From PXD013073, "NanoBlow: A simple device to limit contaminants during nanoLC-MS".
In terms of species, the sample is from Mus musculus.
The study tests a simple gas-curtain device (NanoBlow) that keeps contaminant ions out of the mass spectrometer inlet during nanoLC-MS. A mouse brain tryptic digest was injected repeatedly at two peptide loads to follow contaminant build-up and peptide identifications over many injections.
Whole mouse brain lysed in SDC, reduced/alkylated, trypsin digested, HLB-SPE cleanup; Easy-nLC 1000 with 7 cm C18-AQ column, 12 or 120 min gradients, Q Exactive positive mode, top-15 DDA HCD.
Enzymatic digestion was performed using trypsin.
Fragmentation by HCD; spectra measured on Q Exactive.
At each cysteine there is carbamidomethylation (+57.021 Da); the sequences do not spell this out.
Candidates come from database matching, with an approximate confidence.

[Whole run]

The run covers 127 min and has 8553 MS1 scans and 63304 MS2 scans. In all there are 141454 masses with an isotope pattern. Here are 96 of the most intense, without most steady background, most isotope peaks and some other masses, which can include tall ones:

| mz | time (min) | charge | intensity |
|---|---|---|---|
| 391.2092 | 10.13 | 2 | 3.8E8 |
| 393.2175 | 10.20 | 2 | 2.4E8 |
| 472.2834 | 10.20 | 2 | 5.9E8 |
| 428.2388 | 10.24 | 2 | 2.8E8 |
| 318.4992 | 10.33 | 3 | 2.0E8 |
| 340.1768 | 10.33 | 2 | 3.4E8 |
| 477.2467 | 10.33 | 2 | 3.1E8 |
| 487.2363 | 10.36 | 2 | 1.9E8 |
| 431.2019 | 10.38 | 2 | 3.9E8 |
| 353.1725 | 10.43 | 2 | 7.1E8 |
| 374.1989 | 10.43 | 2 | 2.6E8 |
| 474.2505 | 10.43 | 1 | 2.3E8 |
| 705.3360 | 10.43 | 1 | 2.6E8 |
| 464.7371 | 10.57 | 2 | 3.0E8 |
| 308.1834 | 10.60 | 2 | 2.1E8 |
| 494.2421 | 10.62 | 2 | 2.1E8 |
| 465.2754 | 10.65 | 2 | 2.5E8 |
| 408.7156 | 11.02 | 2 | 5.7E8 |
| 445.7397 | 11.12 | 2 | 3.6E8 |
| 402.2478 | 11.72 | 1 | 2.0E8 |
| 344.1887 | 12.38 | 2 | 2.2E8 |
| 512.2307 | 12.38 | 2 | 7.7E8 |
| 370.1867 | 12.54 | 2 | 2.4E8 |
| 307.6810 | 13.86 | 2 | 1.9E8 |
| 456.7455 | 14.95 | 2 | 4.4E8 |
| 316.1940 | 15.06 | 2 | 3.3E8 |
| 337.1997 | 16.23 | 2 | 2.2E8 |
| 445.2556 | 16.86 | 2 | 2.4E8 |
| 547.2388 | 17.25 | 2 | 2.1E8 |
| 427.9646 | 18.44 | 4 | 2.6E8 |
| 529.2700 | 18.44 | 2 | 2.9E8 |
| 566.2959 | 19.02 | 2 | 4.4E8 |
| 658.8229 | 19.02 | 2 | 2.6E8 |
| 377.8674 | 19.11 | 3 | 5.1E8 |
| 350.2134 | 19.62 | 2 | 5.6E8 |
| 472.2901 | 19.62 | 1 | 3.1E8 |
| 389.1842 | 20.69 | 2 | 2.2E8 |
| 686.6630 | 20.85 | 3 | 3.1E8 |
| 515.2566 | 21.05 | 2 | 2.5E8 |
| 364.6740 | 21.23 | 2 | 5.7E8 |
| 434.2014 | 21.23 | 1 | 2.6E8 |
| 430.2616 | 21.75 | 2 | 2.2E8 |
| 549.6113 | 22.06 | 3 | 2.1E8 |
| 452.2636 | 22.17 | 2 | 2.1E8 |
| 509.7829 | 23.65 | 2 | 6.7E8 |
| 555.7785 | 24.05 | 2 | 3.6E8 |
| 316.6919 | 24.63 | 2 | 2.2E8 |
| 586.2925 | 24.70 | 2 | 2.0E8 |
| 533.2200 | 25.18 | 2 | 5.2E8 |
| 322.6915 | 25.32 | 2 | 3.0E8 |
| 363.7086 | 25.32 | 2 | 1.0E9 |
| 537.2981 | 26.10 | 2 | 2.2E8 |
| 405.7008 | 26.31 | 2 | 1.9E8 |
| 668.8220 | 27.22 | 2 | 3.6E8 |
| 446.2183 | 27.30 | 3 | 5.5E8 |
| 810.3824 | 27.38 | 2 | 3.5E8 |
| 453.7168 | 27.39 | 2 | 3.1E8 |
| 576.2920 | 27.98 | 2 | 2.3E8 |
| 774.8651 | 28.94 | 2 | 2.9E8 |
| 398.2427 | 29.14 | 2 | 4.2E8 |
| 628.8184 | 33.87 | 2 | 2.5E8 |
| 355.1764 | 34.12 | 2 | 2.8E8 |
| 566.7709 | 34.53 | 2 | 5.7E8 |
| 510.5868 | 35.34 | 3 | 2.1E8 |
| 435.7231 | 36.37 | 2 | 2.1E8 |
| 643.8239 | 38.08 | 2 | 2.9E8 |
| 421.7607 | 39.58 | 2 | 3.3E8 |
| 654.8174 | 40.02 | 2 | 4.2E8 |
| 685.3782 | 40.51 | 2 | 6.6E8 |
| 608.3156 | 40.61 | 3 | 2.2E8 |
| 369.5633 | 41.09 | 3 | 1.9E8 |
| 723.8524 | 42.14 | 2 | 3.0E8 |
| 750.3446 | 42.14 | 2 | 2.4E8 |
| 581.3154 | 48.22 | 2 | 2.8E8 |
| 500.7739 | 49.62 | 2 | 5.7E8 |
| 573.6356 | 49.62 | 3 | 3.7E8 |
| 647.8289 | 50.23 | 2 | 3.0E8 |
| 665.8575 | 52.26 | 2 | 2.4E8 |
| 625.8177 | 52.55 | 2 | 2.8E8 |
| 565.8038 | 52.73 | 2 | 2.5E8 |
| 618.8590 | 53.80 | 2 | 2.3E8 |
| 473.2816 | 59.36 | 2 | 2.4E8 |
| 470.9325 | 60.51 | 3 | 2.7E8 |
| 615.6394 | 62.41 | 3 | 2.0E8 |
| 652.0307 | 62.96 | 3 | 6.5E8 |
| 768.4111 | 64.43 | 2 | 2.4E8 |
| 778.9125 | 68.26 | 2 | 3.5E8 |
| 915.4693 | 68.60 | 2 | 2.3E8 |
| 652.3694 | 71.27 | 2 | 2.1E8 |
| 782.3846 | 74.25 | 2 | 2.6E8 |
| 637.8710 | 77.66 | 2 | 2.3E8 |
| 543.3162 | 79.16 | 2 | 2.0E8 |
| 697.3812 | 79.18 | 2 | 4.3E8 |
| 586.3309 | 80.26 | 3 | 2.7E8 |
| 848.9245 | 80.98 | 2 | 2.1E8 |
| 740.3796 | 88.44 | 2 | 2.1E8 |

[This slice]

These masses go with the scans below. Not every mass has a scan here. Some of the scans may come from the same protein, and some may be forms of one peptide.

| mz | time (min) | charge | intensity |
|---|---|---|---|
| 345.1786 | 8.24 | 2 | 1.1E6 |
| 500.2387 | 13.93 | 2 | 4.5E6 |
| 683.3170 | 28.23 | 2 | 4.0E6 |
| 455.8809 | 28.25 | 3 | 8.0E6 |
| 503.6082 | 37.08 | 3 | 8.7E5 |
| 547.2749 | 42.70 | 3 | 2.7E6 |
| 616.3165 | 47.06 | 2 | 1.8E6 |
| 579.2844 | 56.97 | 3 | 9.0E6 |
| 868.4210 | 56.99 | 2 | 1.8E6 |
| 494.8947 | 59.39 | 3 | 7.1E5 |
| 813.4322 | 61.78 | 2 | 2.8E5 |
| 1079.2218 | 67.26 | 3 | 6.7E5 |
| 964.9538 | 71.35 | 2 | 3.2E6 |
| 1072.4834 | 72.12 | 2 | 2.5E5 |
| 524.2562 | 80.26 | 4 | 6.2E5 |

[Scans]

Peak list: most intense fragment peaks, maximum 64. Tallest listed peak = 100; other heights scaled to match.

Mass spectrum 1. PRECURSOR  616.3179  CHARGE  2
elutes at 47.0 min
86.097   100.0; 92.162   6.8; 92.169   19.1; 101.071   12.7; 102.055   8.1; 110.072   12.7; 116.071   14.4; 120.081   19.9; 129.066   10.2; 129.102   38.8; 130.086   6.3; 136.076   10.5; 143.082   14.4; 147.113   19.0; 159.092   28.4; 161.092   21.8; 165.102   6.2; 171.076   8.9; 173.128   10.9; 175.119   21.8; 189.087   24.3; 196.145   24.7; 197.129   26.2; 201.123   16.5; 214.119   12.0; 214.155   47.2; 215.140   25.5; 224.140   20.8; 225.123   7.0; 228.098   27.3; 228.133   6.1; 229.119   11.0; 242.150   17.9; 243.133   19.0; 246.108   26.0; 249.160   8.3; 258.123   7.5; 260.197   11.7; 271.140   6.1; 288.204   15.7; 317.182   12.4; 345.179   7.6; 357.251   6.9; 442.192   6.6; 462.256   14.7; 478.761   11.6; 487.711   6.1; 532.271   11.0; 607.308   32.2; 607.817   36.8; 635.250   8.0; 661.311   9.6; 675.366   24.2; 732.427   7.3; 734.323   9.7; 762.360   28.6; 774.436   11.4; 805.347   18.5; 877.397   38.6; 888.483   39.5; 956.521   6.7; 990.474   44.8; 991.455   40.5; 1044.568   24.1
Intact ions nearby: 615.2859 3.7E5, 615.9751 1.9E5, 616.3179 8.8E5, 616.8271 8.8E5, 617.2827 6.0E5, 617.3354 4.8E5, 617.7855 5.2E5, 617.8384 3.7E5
Putative peptide: QILDTEDELR
P(correct): 0.99
Other possibilities: none in contention
Labelled peaks: imm L/I 86.10 | a1 101.07 | imm E 102.06 | y1 175.12 | a2 214.16 | b2-H2O 224.14 | b2-NH3 225.12 | b2 242.15 | y2 288.20 | y4 532.27 | precursor-H2O++ 607.31 | y5 661.31 | y6 762.36 | y7 877.40 | y8 990.47

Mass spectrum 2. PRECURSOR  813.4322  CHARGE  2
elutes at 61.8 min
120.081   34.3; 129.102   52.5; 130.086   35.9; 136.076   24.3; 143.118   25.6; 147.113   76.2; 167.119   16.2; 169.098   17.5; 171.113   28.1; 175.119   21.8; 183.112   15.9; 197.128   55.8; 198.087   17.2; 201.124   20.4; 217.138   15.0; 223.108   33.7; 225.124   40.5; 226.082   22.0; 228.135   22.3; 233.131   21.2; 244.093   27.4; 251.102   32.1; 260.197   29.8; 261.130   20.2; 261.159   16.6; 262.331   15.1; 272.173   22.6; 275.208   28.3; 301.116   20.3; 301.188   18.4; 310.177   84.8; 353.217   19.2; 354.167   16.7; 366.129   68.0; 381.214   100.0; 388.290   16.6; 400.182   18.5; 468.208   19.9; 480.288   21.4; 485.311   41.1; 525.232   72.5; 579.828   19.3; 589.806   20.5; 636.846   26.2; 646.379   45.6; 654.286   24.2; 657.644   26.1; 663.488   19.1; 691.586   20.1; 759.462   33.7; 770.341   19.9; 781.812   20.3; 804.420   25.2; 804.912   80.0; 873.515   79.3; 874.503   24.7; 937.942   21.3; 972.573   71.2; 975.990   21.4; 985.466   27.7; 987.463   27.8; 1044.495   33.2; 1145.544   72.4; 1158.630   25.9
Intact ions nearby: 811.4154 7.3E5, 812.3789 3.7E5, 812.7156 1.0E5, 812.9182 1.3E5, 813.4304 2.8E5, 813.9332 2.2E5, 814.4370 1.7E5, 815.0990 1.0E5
Putative peptide: [-17.0265]-QLENGEVNIEELKK
P(correct): 0.99
Other possibilities: none in contention
Labelled peaks: y1-H2O 129.10 | y1-NH3 130.09 | y1 147.11 | a2 197.13 | b2 225.12 | y2 275.21 | internal ENG 301.12 | b3 354.17 | y3 388.29 | internal NGEV 400.18 | b4 468.21 | b5 525.23 | y10++ 579.83 | y11++ 636.85 | y5 646.38 | y6 759.46 | precursor-H2O++ 804.42 | precursor-NH3++ 804.91 | y7 873.52 | y8 972.57 | y10 1158.63

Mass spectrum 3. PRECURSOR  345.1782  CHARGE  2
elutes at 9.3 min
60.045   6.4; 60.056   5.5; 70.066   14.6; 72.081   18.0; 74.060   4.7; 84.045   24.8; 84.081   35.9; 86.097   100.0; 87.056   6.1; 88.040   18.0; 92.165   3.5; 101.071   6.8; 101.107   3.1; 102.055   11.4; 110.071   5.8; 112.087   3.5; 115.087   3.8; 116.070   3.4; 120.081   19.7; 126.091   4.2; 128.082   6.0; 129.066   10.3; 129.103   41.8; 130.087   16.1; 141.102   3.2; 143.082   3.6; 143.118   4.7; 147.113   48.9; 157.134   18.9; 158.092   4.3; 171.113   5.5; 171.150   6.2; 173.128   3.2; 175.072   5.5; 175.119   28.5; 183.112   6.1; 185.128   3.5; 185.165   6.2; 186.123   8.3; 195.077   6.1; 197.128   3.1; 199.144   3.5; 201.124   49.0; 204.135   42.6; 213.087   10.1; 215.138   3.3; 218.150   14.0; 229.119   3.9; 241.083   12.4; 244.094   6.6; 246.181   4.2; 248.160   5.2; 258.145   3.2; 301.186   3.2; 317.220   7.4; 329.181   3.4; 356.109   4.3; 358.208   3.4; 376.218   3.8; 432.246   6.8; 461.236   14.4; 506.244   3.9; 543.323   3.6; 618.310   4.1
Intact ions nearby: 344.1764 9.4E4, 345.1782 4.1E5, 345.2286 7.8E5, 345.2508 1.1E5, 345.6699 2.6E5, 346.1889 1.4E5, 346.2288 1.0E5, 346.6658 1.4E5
Putative peptide: AGDIDAK
P(correct): 0.60
Other possibilities: none in contention
Labelled peaks: imm K-NH3 84.08 | imm L/I 86.10 | imm D 88.04 | a2 101.07 | imm K 101.11 | b2 129.07 | y1-H2O 129.10 | y1-NH3 130.09 | y1 147.11 | y2-NH3 201.12 | y2 218.15 | b3 244.09 | y6 618.31

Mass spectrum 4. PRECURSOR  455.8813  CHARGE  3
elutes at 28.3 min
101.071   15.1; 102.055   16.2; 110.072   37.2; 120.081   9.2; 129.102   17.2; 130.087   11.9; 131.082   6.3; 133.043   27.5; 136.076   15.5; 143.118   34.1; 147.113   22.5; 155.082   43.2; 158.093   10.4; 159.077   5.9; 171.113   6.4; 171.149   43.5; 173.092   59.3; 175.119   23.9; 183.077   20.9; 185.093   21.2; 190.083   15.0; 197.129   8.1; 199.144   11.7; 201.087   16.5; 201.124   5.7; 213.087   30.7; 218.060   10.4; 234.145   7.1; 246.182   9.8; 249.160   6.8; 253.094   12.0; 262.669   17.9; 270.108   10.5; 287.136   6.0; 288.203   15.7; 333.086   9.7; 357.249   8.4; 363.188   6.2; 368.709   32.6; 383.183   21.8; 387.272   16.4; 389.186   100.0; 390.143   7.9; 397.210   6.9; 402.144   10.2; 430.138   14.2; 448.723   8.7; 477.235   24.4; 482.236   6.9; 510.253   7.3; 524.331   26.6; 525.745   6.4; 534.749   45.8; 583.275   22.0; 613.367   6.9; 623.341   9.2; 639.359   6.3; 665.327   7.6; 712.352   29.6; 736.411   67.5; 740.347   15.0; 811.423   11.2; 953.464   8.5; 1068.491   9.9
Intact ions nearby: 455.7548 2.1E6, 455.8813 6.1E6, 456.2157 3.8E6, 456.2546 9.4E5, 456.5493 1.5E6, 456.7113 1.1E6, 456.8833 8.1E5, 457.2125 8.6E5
Putative peptide: EAPDGCPDHVLR
P(correct): 0.99
Other possibilities: none in contention
Labelled peaks: a1 102.06 | imm H 110.07 | imm C(cam) 133.04 | y1-NH3 158.09 | a2 173.09 | y1 175.12 | b2-H2O 183.08 | internal PD-CO 185.09 | b2 201.09 | internal PD 213.09 | internal GC 218.06 | internal DH 253.09 | y4++ 262.67 | internal PDG 270.11 | y2 288.20 | internal DGC 333.09 | y6++ 368.71 | y3 387.27 | y10+++ 389.19 | internal PDGC 430.14 | y7++ 448.72 | y8++ 477.24 | y4 524.33 | y9-H2O++ 525.75 | y9++ 534.75 | y10++ 583.28 | y5 639.36 | y6 736.41 | y8 953.46 | y9 1068.49

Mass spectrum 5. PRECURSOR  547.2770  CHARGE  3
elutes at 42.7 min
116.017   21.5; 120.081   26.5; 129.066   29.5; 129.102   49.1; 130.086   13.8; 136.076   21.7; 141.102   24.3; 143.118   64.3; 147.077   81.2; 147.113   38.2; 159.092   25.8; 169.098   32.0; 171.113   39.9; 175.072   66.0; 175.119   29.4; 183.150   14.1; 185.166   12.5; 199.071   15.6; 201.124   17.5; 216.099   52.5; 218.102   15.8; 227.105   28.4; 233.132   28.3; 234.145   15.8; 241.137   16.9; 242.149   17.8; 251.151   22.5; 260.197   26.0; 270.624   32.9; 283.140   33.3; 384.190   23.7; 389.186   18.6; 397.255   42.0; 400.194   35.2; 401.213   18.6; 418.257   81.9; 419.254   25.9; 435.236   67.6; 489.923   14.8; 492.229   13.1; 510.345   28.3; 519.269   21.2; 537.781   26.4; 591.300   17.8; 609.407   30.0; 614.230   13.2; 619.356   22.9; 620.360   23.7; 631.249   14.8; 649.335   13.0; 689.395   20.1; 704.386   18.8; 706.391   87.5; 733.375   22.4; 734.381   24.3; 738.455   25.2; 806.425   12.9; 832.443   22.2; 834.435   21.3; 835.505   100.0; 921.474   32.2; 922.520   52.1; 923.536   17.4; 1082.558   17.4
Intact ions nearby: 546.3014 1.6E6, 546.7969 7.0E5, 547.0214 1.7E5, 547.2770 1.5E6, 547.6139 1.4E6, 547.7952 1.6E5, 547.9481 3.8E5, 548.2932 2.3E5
Putative peptide: SSPANTCSPEVIHLK
P(correct): 0.99
Other possibilities: none in contention
Labelled peaks: y1-H2O 129.10 | y1-NH3 130.09 | a2 147.08 | y1 147.11 | b2 175.07 | y2 260.20 | internal PAN 283.14 | internal PANT 384.19 | y3 397.26 | y7++ 418.26 | y4 510.35 | y5 609.41 | internal PANTCS 631.25 | y11++ 649.34 | internal PEVIHL 689.40 | y13++ 733.38 | y6 738.46 | y7 835.51 | y8 922.52 | y9 1082.56
Looks chimeric with: GLSQSALPYR (2+, m/z 546.30): b2 171.11 | y1 175.12 | y3 435.24 | y5 619.36 | y6 706.39 | y8 921.47

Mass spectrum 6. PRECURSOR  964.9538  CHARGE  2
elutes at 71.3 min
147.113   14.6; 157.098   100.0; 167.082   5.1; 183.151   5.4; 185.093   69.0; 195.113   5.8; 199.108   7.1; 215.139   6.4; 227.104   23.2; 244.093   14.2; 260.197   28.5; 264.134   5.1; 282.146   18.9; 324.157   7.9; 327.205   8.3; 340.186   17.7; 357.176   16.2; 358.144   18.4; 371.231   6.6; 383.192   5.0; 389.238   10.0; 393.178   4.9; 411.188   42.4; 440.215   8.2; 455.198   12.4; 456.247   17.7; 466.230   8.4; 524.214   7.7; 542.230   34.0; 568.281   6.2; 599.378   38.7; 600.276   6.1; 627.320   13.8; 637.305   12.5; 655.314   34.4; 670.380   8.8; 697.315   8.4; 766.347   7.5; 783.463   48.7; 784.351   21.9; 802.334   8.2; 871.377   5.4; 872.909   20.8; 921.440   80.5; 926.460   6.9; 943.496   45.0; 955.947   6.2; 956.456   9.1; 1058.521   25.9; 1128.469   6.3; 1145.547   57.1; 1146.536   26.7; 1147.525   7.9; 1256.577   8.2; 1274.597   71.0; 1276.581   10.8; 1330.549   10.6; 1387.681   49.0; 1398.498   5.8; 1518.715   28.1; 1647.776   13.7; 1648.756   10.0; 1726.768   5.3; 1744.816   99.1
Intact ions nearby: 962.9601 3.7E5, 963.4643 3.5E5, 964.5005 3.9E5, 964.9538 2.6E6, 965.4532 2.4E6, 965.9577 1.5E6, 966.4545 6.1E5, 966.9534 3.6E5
Putative peptide: SPPEMLESDCPSPLELK
P(correct): 0.99
Other possibilities: none in contention
Labelled peaks: y1 147.11 | a2 157.10 | b2-H2O 167.08 | b2 185.09 | internal PP 195.11 | internal PE-CO 199.11 | internal PE 227.10 | y2 260.20 | b3-H2O 264.13 | b3 282.15 | internal PPE 324.16 | internal PLE 340.19 | internal PEM 358.14 | y3-H2O 371.23 | a4 383.19 | y3 389.24 | b4-H2O 393.18 | b4 411.19 | internal PPEM 455.20 | b5-H2O 524.21 | b5 542.23 | internal PPEML 568.28 | y5 599.38 | a6 627.32 | b6-H2O 637.31 | b6 655.31 | b7-H2O 766.35 | y7 783.46 | b7 784.35 | y15++ 872.91 | y16++ 921.44 | y8-NH3 926.46 | y8 943.50 | precursor-H2O++ 955.95 | precursor-H2O++ iso1 956.46 | y9 1058.52 | y10 1145.55 | y11-H2O 1256.58 | y11 1274.60 | y12 1387.68 | y13 1518.72 | y14 1647.78 | y15 1744.82

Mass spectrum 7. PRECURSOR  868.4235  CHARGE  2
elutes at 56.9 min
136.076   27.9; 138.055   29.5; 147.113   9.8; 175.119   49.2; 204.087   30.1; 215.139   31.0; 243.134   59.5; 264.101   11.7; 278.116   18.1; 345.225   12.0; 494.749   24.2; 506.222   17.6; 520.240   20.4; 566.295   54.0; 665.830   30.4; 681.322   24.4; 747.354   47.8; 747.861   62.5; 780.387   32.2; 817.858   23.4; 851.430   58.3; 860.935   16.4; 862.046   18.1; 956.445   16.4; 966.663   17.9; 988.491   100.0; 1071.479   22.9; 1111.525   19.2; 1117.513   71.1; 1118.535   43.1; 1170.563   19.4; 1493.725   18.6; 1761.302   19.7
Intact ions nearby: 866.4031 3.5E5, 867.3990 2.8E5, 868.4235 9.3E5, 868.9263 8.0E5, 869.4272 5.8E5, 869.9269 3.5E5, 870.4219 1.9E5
Putative peptide: IEYNVEHAVDYVER
P(correct): 0.99
Other possibilities: none in contention
Labelled peaks: imm Y 136.08 | y1 175.12 | a2 215.14 | b2 243.13 | internal YN 278.12 | y8++ 494.75 | b4 520.24 | y4 566.30 | y11++ 665.83 | y5 681.32 | y12++ 747.35 | y12++ iso1 747.86 | y6 780.39 | y7 851.43 | b8 956.45 | y8 988.49 | y9 1117.51 | b10 1170.56 | y12 1493.73

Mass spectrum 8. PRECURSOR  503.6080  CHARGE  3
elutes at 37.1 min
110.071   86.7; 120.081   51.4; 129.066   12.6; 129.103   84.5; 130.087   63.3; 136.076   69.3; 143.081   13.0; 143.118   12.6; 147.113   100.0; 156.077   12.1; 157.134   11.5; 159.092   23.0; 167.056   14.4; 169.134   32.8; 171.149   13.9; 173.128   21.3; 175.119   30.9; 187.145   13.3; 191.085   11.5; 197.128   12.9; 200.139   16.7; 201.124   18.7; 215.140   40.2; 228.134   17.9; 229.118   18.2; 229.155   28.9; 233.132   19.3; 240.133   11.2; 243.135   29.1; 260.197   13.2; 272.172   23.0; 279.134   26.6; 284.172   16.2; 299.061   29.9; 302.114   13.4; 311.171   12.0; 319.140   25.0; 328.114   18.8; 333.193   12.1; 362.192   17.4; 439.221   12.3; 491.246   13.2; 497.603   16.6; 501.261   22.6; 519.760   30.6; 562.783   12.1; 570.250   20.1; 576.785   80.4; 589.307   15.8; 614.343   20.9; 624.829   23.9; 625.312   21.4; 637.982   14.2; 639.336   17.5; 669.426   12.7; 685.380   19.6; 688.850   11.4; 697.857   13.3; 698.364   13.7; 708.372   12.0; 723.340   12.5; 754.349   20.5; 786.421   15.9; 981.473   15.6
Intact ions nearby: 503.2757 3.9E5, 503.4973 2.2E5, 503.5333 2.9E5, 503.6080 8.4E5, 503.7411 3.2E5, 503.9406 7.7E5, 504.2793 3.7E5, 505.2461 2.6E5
Putative peptide: RCLALATHDNPLK
P(correct): 0.99
Other possibilities: none in contention
Labelled peaks: imm H 110.07 | y1-H2O 129.10 | y1-NH3 130.09 | y1 147.11 | y2 260.20 | y6++ 362.19 | precursor-H2O+++ 497.60 | b4 501.26 | b9++ 519.76 | b10++ 576.79 | b5 614.34 | b11++ 625.31 | b6 685.38 | b7 786.42

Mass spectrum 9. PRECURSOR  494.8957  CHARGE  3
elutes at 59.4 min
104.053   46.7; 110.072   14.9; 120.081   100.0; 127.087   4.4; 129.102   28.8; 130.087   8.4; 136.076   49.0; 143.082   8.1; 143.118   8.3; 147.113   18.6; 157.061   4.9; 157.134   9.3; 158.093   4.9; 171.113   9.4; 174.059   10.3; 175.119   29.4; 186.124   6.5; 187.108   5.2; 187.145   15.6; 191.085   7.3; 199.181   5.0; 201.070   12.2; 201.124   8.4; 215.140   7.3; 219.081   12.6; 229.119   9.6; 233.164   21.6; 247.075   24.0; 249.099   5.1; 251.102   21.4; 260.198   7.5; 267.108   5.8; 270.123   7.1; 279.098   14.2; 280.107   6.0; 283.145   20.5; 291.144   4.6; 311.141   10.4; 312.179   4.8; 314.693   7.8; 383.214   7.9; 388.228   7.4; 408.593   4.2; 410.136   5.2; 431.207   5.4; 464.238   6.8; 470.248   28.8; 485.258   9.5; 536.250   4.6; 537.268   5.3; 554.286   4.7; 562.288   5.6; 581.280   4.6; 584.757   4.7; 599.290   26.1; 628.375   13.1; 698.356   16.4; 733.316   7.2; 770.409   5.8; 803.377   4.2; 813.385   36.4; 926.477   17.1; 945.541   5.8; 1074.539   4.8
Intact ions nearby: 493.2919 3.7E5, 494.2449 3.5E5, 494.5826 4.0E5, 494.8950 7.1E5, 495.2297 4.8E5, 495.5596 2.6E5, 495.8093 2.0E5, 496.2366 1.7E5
Putative peptide: MDYFLDVESAHR
P(correct): 0.99
Other possibilities: none in contention
Labelled peaks: imm M 104.05 | imm H 110.07 | imm F 120.08 | imm Y 136.08 | y1-NH3 158.09 | y1 175.12 | internal LD-CO 201.12 | a2 219.08 | internal LD 229.12 | b2 247.08 | internal DY-CO 251.10 | internal DY 279.10 | internal YF-CO 283.15 | y5-H2O++ 291.14 | internal YF 311.14 | y2 312.18 | y3 383.21 | b3 410.14 | y4 470.25 | y9++ 537.27 | y5-H2O 581.28 | y5 599.29 | y6 698.36 | y7 813.39 | y8 926.48

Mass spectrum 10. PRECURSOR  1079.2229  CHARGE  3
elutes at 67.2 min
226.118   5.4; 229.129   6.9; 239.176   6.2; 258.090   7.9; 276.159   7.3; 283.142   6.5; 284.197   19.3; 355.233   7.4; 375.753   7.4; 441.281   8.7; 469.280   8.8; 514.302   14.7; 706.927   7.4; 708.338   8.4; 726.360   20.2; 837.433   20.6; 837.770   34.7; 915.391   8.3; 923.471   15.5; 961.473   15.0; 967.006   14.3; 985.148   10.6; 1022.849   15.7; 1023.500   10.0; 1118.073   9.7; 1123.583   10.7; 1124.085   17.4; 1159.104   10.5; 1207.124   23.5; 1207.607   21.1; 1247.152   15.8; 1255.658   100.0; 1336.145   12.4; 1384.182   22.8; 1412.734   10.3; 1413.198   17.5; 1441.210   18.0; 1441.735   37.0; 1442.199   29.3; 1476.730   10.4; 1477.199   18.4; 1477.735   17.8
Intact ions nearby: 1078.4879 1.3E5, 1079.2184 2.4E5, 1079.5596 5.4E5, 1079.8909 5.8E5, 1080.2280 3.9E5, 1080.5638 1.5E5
Putative peptide: VALAGGPCPPASGPASGPVSGPPVERPPLATDEK
P(correct): 0.60
Other possibilities: none in contention
Labelled peaks: internal GPA 226.12 | internal PC 258.09 | y2 276.16 | internal AGGP 283.14 | b3 284.20 | b4 355.23 | a6 441.28 | b6 469.28 | b8 726.36 | y19++ 967.01 | y25++ 1207.12 | y26++ 1255.66 | y28++ 1384.18 | y30++ 1441.21 | y31++ 1476.73

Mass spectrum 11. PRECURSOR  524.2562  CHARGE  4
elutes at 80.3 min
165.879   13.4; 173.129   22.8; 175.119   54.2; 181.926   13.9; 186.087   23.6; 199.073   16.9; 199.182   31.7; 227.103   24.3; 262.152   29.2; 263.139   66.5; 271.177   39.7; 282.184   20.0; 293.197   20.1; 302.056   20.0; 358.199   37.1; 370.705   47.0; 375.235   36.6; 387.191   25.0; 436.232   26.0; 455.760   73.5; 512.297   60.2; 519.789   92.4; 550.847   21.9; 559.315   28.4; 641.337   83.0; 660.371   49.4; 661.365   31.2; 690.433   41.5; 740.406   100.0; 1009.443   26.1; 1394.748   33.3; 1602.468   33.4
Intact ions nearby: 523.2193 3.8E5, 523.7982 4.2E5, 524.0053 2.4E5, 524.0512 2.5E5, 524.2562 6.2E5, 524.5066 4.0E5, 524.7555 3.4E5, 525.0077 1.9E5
Putative peptide: ELNEFKSTEM[+15.9949]EVHELSR
P(correct): 0.90
Other possibilities: none in contention
Labelled peaks: y1 175.12 | y2 262.15 | y6++ 370.71 | y3 375.24 | y5 641.34 | y6 740.41

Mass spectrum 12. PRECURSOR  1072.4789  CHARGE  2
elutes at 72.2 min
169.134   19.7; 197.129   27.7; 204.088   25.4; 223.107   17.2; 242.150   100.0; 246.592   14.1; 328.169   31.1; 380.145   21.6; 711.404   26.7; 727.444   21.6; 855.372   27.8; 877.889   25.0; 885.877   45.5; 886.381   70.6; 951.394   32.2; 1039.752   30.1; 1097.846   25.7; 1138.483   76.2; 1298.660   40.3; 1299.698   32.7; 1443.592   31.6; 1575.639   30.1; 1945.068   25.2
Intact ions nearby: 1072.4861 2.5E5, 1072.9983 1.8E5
Putative peptide: LQMPVMGM[+15.9949]TPADDFCQGTK at M+1
P(correct): 0.85
Other possibilities: none in contention
Labelled peaks: internal PV-CO 169.13 | internal PV 197.13 | b2 242.15 | internal MPV 328.17 | y7 855.37 | y16++ 885.88 | y16++ iso1 886.38 | y17++ 951.39 | y10 1138.48 | y13 1443.59

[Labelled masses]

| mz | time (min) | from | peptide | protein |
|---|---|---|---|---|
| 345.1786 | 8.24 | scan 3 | AGDIDAK (uncertain) | Ncdn, if the peptide is right |
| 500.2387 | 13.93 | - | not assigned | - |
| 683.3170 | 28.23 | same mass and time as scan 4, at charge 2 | EAPDGCPDHVLR | Ncdn |
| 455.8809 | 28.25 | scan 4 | EAPDGCPDHVLR | Ncdn |
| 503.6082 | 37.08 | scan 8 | RCLALATHDNPLK | Atp2a2 |
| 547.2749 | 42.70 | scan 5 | SSPANTCSPEVIHLK | Dgkb |
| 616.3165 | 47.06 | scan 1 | QILDTEDELR | Pde1b |
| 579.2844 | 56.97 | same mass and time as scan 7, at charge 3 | IEYNVEHAVDYVER | Stx1a |
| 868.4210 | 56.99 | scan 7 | IEYNVEHAVDYVER | Stx1a |
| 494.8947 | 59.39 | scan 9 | MDYFLDVESAHR | Phactr1 |
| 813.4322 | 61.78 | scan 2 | [-17.0265]-QLENGEVNIEELKK | Pde1b |
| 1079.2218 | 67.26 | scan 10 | VALAGGPCPPASGPASGPVSGPPVERPPLATDEK (uncertain) | Fbxl16, if the peptide is right |
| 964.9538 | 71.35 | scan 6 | SPPEMLESDCPSPLELK | Pde1b |
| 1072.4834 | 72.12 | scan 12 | LQMPVMGM[+15.9949]TPADDFCQGTK at M+1 | Dpysl4 |
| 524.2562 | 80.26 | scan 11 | ELNEFKSTEM[+15.9949]EVHELSR | Phactr1 |

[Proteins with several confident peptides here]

- Scans 1, 2 and 6: 3 peptides of Dual specificity calcium/calmodulin-dependent 3',5'-cyclic nucleotide phosphodiesterase 1B (Pde1b, Q01065). These scans cover residues 7-23, 44-57 and 76-85 of its 535 residues.
- Scans 9 and 11: 2 peptides of Phosphatase and actin regulator 1 (Phactr1, Q2M3X8). These scans cover residues 6-17 and 556-572 of its 580 residues.